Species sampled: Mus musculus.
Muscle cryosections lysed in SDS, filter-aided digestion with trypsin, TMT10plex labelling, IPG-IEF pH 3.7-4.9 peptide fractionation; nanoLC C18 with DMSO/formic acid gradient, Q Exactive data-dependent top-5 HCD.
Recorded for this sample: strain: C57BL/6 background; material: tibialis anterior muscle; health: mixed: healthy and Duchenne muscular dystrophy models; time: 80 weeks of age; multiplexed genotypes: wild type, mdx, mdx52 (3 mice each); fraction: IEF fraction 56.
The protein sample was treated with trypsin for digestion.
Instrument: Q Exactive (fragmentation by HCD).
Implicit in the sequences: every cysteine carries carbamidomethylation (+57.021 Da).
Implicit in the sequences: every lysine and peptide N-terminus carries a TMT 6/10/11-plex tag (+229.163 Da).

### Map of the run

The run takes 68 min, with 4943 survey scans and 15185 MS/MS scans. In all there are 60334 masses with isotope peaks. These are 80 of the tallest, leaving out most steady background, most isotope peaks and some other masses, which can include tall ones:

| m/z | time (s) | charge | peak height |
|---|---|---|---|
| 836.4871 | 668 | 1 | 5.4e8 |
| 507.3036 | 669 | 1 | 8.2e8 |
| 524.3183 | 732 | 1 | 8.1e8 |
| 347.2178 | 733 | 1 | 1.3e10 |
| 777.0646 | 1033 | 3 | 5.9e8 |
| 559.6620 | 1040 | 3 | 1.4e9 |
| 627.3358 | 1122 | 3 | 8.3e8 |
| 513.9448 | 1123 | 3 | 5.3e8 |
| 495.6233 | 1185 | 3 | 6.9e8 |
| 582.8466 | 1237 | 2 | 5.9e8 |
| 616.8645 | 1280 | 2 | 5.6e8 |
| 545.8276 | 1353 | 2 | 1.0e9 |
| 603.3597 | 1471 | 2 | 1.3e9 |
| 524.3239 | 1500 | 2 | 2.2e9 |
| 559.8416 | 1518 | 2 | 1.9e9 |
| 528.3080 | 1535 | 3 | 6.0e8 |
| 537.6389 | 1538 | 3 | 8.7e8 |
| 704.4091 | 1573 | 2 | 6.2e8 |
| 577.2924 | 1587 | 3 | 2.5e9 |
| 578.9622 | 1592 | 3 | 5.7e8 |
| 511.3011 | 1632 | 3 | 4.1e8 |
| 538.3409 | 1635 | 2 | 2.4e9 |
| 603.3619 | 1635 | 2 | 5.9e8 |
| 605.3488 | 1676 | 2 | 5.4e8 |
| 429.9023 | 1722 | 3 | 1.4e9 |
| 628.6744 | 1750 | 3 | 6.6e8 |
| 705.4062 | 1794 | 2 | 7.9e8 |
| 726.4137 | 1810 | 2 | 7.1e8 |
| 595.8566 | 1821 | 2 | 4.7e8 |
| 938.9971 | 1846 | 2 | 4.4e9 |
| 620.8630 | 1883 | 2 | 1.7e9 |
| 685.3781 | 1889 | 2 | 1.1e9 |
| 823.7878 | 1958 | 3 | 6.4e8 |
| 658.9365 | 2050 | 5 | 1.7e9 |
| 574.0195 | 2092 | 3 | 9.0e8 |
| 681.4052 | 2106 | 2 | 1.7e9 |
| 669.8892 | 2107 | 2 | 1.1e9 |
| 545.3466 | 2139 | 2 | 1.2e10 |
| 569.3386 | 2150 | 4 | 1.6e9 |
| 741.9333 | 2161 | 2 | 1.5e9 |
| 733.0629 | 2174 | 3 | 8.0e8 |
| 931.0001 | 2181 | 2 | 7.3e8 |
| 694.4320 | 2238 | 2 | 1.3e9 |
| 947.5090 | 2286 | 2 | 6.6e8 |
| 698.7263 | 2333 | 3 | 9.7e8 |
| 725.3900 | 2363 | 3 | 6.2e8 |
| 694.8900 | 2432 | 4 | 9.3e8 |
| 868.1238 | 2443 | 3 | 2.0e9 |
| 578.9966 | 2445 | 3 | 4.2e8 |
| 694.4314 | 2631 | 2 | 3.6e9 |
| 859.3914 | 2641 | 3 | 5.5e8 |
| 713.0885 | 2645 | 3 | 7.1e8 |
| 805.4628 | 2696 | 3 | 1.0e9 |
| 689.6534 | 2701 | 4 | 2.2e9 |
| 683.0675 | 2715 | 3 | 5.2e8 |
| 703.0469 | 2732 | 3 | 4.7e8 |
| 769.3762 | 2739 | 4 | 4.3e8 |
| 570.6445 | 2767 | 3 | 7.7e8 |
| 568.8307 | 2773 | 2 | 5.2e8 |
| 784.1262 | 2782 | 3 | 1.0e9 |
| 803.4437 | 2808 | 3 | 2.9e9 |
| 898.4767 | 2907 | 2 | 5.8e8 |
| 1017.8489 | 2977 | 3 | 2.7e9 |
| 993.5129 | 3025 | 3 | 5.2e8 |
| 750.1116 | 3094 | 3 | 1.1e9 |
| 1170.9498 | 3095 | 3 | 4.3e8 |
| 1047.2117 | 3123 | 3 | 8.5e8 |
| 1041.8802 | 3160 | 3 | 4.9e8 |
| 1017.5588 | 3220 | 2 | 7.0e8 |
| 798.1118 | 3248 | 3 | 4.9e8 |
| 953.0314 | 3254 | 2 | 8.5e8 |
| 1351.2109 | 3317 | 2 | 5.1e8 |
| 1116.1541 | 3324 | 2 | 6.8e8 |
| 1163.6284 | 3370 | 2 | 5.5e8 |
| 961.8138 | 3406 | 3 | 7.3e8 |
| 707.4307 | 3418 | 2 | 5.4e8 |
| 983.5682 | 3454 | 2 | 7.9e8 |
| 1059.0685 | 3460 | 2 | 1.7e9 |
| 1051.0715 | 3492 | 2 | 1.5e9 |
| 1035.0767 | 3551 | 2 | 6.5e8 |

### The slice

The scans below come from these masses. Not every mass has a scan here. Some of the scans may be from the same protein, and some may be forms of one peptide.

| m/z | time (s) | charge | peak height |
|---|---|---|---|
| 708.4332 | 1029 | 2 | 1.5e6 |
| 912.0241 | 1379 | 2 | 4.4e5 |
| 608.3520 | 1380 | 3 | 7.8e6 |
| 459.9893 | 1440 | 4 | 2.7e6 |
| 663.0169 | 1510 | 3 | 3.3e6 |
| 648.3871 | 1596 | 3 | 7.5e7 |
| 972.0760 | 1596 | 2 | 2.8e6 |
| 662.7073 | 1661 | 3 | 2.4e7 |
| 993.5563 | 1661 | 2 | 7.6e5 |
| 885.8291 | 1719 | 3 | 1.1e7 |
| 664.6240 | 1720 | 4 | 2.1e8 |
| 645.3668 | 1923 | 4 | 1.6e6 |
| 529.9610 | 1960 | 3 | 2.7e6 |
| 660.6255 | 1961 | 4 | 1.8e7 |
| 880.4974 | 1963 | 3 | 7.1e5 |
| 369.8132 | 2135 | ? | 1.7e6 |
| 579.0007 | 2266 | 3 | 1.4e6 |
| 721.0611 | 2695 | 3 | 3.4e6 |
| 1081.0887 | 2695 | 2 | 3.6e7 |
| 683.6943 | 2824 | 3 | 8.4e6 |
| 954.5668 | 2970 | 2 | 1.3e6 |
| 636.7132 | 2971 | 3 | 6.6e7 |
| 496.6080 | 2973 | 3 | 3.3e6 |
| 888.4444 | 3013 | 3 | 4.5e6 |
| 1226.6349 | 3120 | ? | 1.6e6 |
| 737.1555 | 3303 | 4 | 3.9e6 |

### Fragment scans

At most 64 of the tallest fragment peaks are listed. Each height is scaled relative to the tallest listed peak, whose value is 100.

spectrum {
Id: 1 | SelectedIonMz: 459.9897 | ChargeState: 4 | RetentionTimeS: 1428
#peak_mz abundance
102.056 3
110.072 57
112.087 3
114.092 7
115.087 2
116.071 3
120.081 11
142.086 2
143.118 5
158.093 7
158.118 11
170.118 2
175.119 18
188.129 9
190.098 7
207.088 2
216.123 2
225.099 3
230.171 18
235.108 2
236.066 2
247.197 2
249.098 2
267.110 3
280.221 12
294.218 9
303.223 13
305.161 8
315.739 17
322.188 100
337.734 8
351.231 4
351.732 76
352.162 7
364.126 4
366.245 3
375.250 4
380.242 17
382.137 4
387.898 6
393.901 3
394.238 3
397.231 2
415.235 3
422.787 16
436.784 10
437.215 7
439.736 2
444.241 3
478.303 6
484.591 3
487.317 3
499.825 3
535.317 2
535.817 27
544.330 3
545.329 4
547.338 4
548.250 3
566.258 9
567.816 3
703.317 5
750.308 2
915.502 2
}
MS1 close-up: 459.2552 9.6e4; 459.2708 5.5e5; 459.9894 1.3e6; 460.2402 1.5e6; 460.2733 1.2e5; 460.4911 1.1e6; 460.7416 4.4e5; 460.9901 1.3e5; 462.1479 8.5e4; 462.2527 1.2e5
First choice: none found

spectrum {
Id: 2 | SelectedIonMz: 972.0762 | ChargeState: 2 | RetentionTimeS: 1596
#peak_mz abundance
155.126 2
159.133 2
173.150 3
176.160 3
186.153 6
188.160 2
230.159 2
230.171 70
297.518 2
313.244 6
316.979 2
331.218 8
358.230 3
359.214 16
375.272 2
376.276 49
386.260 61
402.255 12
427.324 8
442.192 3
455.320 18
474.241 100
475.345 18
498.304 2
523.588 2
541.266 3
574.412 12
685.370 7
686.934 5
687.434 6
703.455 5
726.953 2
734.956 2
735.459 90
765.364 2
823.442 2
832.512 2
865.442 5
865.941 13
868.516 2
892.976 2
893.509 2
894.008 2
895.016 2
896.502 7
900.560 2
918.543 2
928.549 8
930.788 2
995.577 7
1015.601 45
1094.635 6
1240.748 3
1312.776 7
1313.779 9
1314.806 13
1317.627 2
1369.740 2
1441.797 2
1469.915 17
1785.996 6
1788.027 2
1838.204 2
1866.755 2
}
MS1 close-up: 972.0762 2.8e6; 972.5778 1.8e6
First choice: EDPKPSQEVVK
Conf.: 0.99
Protein: Histone-lysine N-methyltransferase Smyd1 (Smyd1, P97443)
Identified fragments:
376.276 y1
475.345 y2
574.412 y3
703.455 y4
918.543 y6
1015.601 y7
686.934 y8^2
1469.915 y9
735.459 y9^2
359.214 b1
474.241 b2
928.549 b4
1369.740 b8
685.370 b8^2
726.953 y9-NH3^2
1094.635 b6-H2O
331.218 a1
900.560 a4
427.324 int. PK-CO
442.192 int. PSQE
455.320 int. PK
541.266 int. PSQEV
896.502 int. PKPSQE
230.171 tag ion
687.434 y8^2 isotope

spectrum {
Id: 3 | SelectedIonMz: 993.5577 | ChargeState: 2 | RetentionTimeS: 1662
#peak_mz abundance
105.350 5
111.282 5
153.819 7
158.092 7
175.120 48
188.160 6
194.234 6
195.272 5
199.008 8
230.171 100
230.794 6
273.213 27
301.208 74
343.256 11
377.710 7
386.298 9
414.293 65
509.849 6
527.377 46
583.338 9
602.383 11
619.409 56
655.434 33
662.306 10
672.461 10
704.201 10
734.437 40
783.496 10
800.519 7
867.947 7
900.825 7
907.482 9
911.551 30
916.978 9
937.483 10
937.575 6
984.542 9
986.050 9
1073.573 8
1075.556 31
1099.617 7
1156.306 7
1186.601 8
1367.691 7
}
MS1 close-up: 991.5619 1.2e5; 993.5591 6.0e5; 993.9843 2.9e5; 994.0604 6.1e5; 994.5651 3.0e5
First choice: ALLQQQPEDDSKR
Conf.: 0.99
Protein: Signal recognition particle subunit SRP68 (Srp68, Q8BMA6)
Identified fragments:
175.120 y1
619.409 y3
734.437 y4
1075.556 y7
301.208 b1
414.293 b2
527.377 b3
655.434 b4
783.496 b5
911.551 b6
1367.691 b10
158.092 y1-NH3
602.383 y3-NH3
1186.601 y8-NH3
273.213 a1
386.298 a2
984.542 precursor-H2O^2
230.171 tag ion

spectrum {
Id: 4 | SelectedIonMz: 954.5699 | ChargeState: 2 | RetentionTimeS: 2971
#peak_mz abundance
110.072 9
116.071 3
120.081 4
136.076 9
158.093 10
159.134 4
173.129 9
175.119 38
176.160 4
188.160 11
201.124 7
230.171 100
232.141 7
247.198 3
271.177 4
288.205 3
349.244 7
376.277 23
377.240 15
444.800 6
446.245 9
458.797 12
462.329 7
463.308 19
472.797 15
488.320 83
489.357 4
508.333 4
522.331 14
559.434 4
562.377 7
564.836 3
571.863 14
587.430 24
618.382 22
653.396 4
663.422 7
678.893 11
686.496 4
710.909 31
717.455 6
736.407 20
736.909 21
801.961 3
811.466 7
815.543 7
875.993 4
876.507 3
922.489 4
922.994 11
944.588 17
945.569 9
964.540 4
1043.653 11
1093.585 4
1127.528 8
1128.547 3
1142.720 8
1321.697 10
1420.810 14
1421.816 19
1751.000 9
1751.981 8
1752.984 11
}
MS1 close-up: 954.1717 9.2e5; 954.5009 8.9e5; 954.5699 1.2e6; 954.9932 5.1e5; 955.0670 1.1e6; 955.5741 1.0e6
First choice: KVEEVVYDLSIR
Conf.: 0.99
Protein: Translin (Tsn, Q62348)
Identified fragments:
175.119 y1
288.205 y2
488.320 y4
964.540 y8
1093.585 y9
1321.697 y11
587.430 b1
686.496 b2
815.543 b3
944.588 b4
1043.653 b5
1142.720 b6
571.863 b6^2
653.396 b7^2
1420.810 b8
710.909 b8^2
158.093 y1-NH3
271.177 y2-NH3
801.961 b10-H2O^2
559.434 a1
945.569 precursor-H2O^2
136.076 immonium Y
230.171 tag ion
1421.816 b8 isotope

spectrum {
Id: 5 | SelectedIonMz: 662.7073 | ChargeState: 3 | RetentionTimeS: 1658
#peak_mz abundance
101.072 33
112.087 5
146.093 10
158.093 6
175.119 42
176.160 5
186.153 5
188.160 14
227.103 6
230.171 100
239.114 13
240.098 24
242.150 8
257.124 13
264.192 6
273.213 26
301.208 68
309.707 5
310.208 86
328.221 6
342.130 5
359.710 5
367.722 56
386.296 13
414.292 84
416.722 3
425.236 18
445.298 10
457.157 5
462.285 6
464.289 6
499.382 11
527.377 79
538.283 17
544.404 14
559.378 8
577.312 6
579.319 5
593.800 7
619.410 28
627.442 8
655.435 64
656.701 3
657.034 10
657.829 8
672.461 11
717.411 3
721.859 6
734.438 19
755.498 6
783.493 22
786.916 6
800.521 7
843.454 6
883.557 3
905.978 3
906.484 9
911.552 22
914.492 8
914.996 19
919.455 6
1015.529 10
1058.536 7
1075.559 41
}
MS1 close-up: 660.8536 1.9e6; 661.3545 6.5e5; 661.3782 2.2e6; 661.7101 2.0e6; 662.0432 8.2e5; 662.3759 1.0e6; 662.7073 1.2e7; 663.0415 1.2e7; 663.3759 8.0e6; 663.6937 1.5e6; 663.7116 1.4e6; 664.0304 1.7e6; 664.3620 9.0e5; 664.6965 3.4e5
Same neutral mass as scan 3, at another charge and at about the same time. Shared peaks include scan 3's b3, b4, b5, b6, y1, y3, y4 and y7.
First choice: ALLQQQPEDDSKR
Conf.: 0.99
Protein: Signal recognition particle subunit SRP68 (Srp68, Q8BMA6)
Identified fragments:
175.119 y1
619.410 y3
310.208 y3^2
734.438 y4
367.722 y4^2
425.236 y5^2
1075.559 y7
538.283 y7^2
786.916 y11^2
843.454 y12^2
301.208 b1
414.292 b2
527.377 b3
655.435 b4
783.493 b5
911.552 b6
158.093 y1-NH3
717.411 y4-NH3
416.722 y5-NH3^2
1058.536 y7-NH3
593.800 y8-NH3^2
657.829 y9-NH3^2
721.859 y10-NH3^2
273.213 a1
386.296 a2
499.382 a3
627.442 a4
755.498 a5
883.557 a6
656.701 precursor-H2O^3
657.034 precursor-NH3^3
227.103 int. PE
242.150 int. LQ
257.124 int. QQ
342.130 int. PED
445.298 int. SK
457.157 int. PEDD
101.072 immonium Q
112.087 immonium R-NH3
230.171 tag ion

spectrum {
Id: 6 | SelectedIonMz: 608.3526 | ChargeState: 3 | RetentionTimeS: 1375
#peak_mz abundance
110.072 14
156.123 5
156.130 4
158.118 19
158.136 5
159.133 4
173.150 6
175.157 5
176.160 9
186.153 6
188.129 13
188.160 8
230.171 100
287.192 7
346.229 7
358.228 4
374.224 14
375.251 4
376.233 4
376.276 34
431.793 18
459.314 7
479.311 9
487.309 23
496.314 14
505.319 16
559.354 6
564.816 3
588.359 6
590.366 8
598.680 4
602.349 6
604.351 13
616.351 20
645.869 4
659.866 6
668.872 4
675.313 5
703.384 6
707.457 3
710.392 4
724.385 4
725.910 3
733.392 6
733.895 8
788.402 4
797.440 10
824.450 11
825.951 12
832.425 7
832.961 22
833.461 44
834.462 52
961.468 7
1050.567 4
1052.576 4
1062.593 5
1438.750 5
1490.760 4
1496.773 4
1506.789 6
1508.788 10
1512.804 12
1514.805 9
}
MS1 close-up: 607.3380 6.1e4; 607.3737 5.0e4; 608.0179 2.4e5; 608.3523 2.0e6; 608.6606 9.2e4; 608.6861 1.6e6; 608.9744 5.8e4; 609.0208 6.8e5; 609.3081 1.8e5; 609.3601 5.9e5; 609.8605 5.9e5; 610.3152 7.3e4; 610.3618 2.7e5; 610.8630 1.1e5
First choice: GSIESEEKEK
Conf.: 0.99
Protein: Arginyl-tRNA--protein transferase 1 (Ate1, Q9Z2A5)
Identified fragments:
376.276 y1
505.319 y2
431.793 y3^2
496.314 y4^2
604.351 y6^2
668.872 y7^2
287.192 b1
374.224 b2
487.309 b3
616.351 b4
703.384 b5
832.425 b6
961.468 b7
659.866 b8^2
724.385 b9^2
346.229 a2
459.314 a3
588.359 a4
602.349 precursor-H2O^3
230.171 tag ion

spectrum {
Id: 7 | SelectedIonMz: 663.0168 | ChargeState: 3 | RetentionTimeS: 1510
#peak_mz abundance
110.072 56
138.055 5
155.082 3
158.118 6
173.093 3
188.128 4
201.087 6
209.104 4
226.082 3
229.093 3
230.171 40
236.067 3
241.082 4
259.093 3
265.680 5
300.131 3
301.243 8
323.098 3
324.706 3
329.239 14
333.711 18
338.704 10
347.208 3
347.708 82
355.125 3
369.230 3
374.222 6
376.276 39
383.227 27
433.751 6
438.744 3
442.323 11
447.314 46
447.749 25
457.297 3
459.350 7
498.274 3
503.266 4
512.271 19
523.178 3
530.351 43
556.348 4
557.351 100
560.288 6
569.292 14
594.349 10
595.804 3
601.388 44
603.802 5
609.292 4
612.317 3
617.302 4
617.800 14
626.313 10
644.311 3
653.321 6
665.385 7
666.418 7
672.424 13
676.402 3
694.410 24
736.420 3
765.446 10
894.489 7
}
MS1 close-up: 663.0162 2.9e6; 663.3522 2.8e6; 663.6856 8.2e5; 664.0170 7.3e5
First choice: VLDHAEENNAAM(ox)AK
Conf.: 0.99
Protein: Uracil phosphoribosyltransferase homolog (Uprt, B1AVZ0)
Identified fragments:
376.276 y1
447.314 y2
594.349 y3
665.385 y4
736.420 y5
329.239 b1
442.323 b2
557.351 b3
694.410 b4
347.708 b4^2
765.446 b5
383.227 b5^2
894.489 b6
447.749 b6^2
512.271 b7^2
569.292 b8^2
626.313 b9^2
530.351 y3-CH4SO
601.388 y4-CH4SO
672.424 y5-CH4SO
676.402 b4-H2O
338.704 b4-H2O^2
374.222 b5-H2O^2
438.744 b6-H2O^2
503.266 b7-H2O^2
560.288 b8-H2O^2
617.302 b9-H2O^2
617.800 b9-NH3^2
653.321 b10-NH3^2
301.243 a1
666.418 a4
173.093 int. AE-CO
201.087 int. AE
209.104 int. HA
229.093 int. NN
241.082 int. EE-H2O
259.093 int. EE
300.131 int. NNA
110.072 immonium H
230.171 tag ion

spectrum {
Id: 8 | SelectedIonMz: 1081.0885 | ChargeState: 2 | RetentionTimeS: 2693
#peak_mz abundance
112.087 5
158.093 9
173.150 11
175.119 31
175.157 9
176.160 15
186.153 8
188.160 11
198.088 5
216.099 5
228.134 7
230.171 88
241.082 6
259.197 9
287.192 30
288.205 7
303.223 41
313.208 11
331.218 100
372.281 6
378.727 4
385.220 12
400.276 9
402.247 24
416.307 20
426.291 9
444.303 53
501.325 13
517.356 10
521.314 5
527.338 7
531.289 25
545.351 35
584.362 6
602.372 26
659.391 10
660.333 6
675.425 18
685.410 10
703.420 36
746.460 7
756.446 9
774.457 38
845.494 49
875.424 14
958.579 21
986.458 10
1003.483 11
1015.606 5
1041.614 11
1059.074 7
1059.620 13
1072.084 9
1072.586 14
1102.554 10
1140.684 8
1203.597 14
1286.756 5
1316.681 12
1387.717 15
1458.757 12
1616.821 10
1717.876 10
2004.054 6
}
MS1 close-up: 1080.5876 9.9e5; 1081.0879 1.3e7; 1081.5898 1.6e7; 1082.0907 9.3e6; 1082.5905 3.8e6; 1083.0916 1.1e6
First choice: TLTGTAALTVQSQEENLR
Conf.: 0.99
Protein: Leukotriene A-4 hydrolase (Lta4h, P24527)
Identified fragments:
175.119 y1
288.205 y2
402.247 y3
531.289 y4
660.333 y5
875.424 y7
1003.483 y8
1102.554 y9
1203.597 y10
1316.681 y11
1387.717 y12
1458.757 y13
1616.821 y15
1717.876 y16
331.218 b1
444.303 b2
545.351 b3
602.372 b4
703.420 b5
774.457 b6
845.494 b7
958.579 b8
1059.620 b9
1286.756 b11
158.093 y1-NH3
385.220 y3-NH3
986.458 y8-NH3
426.291 b2-H2O
527.338 b3-H2O
584.362 b4-H2O
685.410 b5-H2O
756.446 b6-H2O
1041.614 b9-H2O
1140.684 b10-H2O
303.223 a1
416.307 a2
517.356 a3
675.425 a5
746.460 a6
1072.084 precursor-H2O^2
198.088 int. QS-H2O
216.099 int. QS
228.134 int. VQ
112.087 immonium R-NH3
230.171 tag ion
1072.586 precursor-H2O^2 isotope

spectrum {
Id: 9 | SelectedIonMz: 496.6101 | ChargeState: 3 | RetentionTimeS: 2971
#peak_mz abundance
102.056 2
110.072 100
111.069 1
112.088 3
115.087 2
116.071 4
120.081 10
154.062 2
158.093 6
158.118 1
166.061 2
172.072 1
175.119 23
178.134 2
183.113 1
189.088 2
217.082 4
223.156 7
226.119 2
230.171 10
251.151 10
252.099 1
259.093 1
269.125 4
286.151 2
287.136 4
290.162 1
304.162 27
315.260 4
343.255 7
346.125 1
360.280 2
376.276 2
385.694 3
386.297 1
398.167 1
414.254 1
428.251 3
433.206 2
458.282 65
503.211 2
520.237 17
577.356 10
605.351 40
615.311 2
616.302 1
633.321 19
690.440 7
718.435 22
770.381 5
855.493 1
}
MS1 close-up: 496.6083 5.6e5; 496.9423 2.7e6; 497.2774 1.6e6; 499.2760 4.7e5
First choice: IDFLHLSEER
Conf.: 0.99
Protein: Histone-lysine N-methyltransferase Smyd1 (Smyd1, P97443)
Identified fragments:
175.119 y1
304.162 y2
433.206 y3
520.237 y4
633.321 y5
770.381 y6
385.694 y6^2
343.255 b1
458.282 b2
605.351 b3
718.435 b4
855.493 b5
428.251 b5^2
158.093 y1-NH3
286.151 y2-H2O
287.136 y2-NH3
503.211 y4-NH3
615.311 y5-H2O
315.260 a1
577.356 a3
690.440 a4
189.088 int. SE-CO
217.082 int. SE
223.156 int. LH-CO
251.151 int. LH
259.093 int. EE
346.125 int. SEE
102.056 immonium E
110.072 immonium H
112.088 immonium R-NH3
120.081 immonium F
230.171 tag ion

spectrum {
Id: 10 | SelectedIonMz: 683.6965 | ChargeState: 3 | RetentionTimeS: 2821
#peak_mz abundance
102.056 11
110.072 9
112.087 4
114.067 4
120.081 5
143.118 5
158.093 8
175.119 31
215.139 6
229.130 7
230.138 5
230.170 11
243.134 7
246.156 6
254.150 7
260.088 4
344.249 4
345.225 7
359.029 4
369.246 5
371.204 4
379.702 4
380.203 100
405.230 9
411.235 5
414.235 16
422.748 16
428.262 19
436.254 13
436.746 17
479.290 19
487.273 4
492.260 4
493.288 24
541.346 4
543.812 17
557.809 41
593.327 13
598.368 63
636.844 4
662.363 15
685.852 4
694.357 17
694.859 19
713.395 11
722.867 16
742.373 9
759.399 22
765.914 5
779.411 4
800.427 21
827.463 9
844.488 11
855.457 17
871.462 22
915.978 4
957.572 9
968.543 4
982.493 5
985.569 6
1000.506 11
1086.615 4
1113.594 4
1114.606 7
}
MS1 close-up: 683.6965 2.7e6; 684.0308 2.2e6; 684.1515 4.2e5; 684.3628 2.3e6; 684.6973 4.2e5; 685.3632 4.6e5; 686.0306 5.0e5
First choice: RFD(-h2o)EILEASDGIM(ox)VAR
Conf.: 0.75
Close rivals: RFDE(-h2o)ILEASDGIM(ox)VAR 0.10
Protein: Pyruvate kinase PKM (Pkm, P52480)
Identified fragments for the leading candidate:
175.119 y1
246.156 y2
345.225 y3
492.260 y4
662.363 y6
759.399 b4
380.203 b4^2
436.746 b5^2
985.569 b6
493.288 b6^2
1114.606 b7
557.809 b7^2
593.327 b8^2
636.844 b9^2
694.357 b10^2
722.867 b11^2
779.411 b12^2
158.093 y1-NH3
229.130 y2-NH3
428.262 y4-CH4SO
541.346 y5-CH4SO
598.368 y6-CH4SO
713.395 y7-CH4SO
800.427 y8-CH4SO
871.462 y9-CH4SO
1000.506 y10-CH4SO
1113.594 y11-CH4SO
742.373 b4-NH3
855.457 b5-NH3
968.543 b6-NH3
957.572 a6
1086.615 a7
215.139 int. EI-CO
243.134 int. EI
260.088 int. SDG
102.056 immonium E
112.087 immonium R-NH3
120.081 immonium F
230.170 tag ion
694.859 b10^2 isotope

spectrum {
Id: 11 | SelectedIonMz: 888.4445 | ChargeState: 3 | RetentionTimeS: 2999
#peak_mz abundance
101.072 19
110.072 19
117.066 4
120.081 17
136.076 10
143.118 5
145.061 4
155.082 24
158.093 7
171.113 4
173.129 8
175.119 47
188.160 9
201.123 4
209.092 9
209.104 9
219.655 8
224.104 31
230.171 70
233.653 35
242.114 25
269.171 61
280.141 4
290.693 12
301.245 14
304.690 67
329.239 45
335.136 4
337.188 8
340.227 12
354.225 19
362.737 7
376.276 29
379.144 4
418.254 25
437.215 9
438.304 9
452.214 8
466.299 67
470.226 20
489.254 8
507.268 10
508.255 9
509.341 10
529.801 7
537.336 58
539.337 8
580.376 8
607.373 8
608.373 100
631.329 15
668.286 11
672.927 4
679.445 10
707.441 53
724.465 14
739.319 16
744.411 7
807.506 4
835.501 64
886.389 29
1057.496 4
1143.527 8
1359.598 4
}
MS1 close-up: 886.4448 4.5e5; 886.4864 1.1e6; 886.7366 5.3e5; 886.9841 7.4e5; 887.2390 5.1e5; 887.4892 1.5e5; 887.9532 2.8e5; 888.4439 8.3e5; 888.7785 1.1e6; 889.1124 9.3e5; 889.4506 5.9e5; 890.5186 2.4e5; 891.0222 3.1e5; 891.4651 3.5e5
First choice: VHAAVQPGSLDSESGIFACAFDR
Conf.: 0.99
Protein: Pleiotropic regulator 1 (Plrg1, Q922V4)
Identified fragments:
175.119 y1
437.215 y3
508.255 y4
668.286 y5
739.319 y6
886.389 y7
1143.527 y10
1359.598 y12
329.239 b1
466.299 b2
233.653 b2^2
537.336 b3
269.171 b3^2
608.373 b4
304.690 b4^2
707.441 b5
354.225 b5^2
835.501 b6
418.254 b6^2
158.093 y1-NH3
529.801 b9-H2O^2
301.245 a1
438.304 a2
509.341 a3
580.376 a4
679.445 a5
807.506 a6
117.066 int. GS-CO
143.118 int. AV-CO
145.061 int. GS
155.082 int. PG
171.113 int. AV
173.129 int. SL-CO
201.123 int. SL
209.104 int. HA
224.104 int. PGS-H2O
242.114 int. PGS
280.141 int. HAA
379.144 int. FAC
470.226 int. PGSLD
101.072 immonium Q
110.072 immonium H
120.081 immonium F
230.171 tag ion

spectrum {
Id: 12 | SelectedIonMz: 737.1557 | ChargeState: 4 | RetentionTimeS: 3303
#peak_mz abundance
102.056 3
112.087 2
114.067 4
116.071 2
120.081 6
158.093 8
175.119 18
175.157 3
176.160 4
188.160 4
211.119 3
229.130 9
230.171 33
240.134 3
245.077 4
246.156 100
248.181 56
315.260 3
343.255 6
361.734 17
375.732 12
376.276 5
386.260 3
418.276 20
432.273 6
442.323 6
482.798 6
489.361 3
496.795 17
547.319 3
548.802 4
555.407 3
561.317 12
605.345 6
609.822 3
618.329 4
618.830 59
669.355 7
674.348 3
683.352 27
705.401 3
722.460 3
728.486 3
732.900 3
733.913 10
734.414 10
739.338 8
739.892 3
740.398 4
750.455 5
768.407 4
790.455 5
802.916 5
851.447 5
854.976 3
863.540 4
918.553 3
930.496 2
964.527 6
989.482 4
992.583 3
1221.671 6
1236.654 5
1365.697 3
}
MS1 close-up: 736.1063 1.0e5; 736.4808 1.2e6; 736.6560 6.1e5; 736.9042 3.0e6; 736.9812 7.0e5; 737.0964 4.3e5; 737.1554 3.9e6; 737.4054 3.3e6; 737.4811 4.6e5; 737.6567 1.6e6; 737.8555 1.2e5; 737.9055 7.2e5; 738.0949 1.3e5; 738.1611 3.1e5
First choice: unassigned

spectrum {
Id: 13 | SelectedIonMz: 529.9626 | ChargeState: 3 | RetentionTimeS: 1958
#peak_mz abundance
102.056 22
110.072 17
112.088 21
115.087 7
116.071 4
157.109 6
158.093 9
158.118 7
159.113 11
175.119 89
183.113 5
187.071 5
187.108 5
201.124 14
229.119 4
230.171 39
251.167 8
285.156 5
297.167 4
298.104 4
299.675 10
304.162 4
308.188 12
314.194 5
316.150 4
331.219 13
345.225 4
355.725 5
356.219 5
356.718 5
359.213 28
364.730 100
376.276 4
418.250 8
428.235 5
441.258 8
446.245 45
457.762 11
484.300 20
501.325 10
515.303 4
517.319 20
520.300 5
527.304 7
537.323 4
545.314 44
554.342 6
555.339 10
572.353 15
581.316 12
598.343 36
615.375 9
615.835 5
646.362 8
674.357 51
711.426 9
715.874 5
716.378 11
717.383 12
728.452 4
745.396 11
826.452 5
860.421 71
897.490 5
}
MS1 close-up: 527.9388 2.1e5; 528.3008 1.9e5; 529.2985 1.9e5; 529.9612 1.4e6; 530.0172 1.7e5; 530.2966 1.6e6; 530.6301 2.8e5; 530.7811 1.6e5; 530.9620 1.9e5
First choice: Q(deam)SVEADINGLRR
Conf.: 0.99
Protein: Keratin, type I cytoskeletal 10 (KRT10, P13645, Homo sapiens) (or a close relative), a common contaminant
Identified fragments:
175.119 y1
331.219 y2
501.325 y4
251.167 y4^2
615.375 y5
308.188 y5^2
728.452 y6
364.730 y6^2
457.762 y8^2
359.213 b1
446.245 b2
545.314 b3
674.357 b4
745.396 b5
860.421 b6
157.109 y1-H2O
158.093 y1-NH3
314.194 y2-NH3
484.300 y4-NH3
598.343 y5-NH3
299.675 y5-NH3^2
711.426 y6-NH3
356.219 y6-NH3^2
826.452 y7-NH3
897.490 y8-NH3
428.235 b2-H2O
527.304 b3-H2O
418.250 a2
517.319 a3
646.362 a4
159.113 int. SV-CO
187.071 int. AD
187.108 int. SV
201.124 int. VE-CO
229.119 int. VE
285.156 int. ING
316.150 int. SVE
441.258 int. NGLR
102.056 immonium E
112.088 immonium R-NH3
230.171 tag ion

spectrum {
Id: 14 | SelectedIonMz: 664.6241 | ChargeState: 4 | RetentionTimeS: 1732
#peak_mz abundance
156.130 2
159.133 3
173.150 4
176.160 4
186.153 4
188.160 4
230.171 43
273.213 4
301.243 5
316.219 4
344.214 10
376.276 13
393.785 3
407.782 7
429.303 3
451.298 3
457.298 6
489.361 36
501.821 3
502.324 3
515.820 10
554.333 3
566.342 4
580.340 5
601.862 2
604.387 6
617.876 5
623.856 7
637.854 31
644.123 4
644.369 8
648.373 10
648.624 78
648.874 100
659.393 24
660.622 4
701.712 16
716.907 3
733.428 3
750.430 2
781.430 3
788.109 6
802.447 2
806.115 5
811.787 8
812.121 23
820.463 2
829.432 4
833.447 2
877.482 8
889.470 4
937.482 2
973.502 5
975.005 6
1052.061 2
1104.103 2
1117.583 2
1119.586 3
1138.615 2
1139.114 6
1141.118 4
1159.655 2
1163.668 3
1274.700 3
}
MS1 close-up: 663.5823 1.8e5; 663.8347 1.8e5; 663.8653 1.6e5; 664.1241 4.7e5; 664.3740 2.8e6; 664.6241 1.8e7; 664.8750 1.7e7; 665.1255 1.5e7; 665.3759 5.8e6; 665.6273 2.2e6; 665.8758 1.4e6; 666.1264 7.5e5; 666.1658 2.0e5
First choice: NLKSEEDM(ox)KGSEDLK
Conf.: 0.99
Protein: Myoglobin (Mb, P04247)
Identified fragments:
376.276 y1
489.361 y2
604.387 y3
733.428 y4
820.463 y5
877.482 y6
617.876 y7^2
344.214 b1
457.298 b2
407.782 b3^2
451.298 b4^2
515.820 b5^2
580.340 b6^2
1274.700 b7
637.854 b7^2
802.447 y5-H2O
316.219 a1
429.303 a2
648.624 precursor-CH4SO^4
230.171 tag ion
648.874 precursor-CH4SO^4 isotope

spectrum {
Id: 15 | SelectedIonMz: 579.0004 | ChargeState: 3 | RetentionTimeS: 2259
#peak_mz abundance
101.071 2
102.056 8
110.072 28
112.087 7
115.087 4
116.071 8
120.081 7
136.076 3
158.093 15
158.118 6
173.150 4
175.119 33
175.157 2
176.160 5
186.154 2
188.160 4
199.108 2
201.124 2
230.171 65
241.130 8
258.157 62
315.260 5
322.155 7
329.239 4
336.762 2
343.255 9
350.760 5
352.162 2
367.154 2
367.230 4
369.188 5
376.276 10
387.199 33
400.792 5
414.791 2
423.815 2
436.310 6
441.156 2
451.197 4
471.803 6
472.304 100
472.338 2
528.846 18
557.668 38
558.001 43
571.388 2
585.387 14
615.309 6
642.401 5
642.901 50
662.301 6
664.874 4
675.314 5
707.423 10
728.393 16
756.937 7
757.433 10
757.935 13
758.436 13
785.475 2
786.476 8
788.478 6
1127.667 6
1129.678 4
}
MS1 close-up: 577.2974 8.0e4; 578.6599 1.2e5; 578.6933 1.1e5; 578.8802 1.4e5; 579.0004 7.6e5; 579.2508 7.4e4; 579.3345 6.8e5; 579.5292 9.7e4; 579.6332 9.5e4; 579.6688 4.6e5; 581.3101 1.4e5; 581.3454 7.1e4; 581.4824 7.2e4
First choice: LKQDILDEM(ox)R
Conf.: 0.99
Protein: Protein enabled homolog (Enah, Q03173)
Identified fragments:
175.119 y1
322.155 y2
451.197 y3
343.255 b1
350.760 b2^2
414.791 b3^2
472.304 b4^2
528.846 b5^2
585.387 b6^2
642.901 b7^2
707.423 b8^2
158.093 y1-NH3
258.157 y2-CH4SO
387.199 y3-CH4SO
615.309 y5-CH4SO
728.393 y6-CH4SO
315.260 a1
557.668 precursor-CH4SO^3
101.071 immonium Q
102.056 immonium E
112.087 immonium R-NH3
230.171 tag ion
558.001 precursor-CH4SO^3 isotope

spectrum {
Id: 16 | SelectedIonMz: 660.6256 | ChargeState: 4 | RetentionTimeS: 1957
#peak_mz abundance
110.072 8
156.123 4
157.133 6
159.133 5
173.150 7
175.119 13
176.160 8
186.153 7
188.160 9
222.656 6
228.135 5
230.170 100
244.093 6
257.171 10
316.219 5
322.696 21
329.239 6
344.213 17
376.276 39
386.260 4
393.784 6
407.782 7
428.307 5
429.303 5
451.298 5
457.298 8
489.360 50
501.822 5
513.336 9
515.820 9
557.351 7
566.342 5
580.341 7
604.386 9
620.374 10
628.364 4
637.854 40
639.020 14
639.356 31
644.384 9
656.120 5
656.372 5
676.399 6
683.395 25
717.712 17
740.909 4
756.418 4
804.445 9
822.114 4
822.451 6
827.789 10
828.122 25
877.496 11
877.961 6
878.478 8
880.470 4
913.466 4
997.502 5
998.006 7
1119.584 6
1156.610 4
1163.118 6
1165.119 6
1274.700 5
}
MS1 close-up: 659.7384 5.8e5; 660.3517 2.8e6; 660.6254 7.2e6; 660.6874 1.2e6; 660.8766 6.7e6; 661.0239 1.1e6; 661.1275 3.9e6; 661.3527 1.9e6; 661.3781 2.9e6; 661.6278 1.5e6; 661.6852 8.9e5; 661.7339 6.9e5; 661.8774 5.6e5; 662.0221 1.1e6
Compared with scan 14, the neutral mass is about 15.99 Da lighter. Recurring here: scan 14's b4^2, b5^2, b6^2, b7, b7^2, y1, y2 and y3.
First choice: NLKSEEDMKGSEDLK
Conf.: 0.99
Protein: Myoglobin (Mb, P04247)
Identified fragments:
376.276 y1
489.360 y2
604.386 y3
683.395 y8^2
740.909 y9^2
913.466 y12^2
344.213 b1
457.298 b2
407.782 b3^2
451.298 b4^2
515.820 b5^2
580.341 b6^2
1274.700 b7
637.854 b7^2
717.712 b13^3
316.219 a1
429.303 a2
656.120 precursor-H2O^4
656.372 precursor-NH3^4
230.170 tag ion

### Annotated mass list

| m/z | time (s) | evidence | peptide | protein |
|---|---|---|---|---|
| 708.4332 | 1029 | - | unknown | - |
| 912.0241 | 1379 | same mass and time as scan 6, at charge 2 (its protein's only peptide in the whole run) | GSIESEEKEK | Ate1 (rests on one peptide) |
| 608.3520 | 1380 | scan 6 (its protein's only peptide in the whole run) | GSIESEEKEK | Ate1 (rests on one peptide) |
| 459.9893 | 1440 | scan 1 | unknown | - |
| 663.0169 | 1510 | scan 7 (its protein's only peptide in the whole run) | VLDHAEENNAAM(ox)AK | Uprt (rests on one peptide) |
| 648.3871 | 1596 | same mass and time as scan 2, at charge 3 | EDPKPSQEVVK | Smyd1 |
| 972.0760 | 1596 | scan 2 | EDPKPSQEVVK | Smyd1 |
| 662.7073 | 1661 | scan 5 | ALLQQQPEDDSKR | Srp68 |
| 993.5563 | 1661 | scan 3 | ALLQQQPEDDSKR | Srp68 |
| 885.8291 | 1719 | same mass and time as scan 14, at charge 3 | NLKSEEDM(ox)KGSEDLK | Mb |
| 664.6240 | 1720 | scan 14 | NLKSEEDM(ox)KGSEDLK | Mb |
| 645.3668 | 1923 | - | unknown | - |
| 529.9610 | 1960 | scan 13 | Q(deam)SVEADINGLRR | KRT10 of Homo sapiens (or a close relative), a contaminant |
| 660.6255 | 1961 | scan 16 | NLKSEEDMKGSEDLK | Mb |
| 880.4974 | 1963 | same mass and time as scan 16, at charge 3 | NLKSEEDMKGSEDLK | Mb |
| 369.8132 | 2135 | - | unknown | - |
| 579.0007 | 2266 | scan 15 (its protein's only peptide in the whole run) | LKQDILDEM(ox)R | Enah (rests on one peptide) |
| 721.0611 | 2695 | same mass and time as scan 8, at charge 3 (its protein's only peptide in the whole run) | TLTGTAALTVQSQEENLR | Lta4h (rests on one peptide) |
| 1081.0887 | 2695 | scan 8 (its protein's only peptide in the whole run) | TLTGTAALTVQSQEENLR | Lta4h (rests on one peptide) |
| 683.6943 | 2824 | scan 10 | RFD(-h2o)EILEASDGIM(ox)VAR (site uncertain) | Pkm |
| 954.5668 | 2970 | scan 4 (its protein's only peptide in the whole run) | KVEEVVYDLSIR | Tsn (rests on one peptide) |
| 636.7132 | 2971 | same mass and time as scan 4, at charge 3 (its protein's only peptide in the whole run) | KVEEVVYDLSIR | Tsn (rests on one peptide) |
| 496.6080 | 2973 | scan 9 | IDFLHLSEER | Smyd1 |
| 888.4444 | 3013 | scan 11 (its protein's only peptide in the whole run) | VHAAVQPGSLDSESGIFACAFDR | Plrg1 (rests on one peptide) |
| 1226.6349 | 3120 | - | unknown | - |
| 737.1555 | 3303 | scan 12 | unknown | - |

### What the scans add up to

- Scans 2 and 9: 2 peptides of Histone-lysine N-methyltransferase Smyd1 (Smyd1, P97443). These scans cover residues 253-262 and 293-303 of its 490 residues.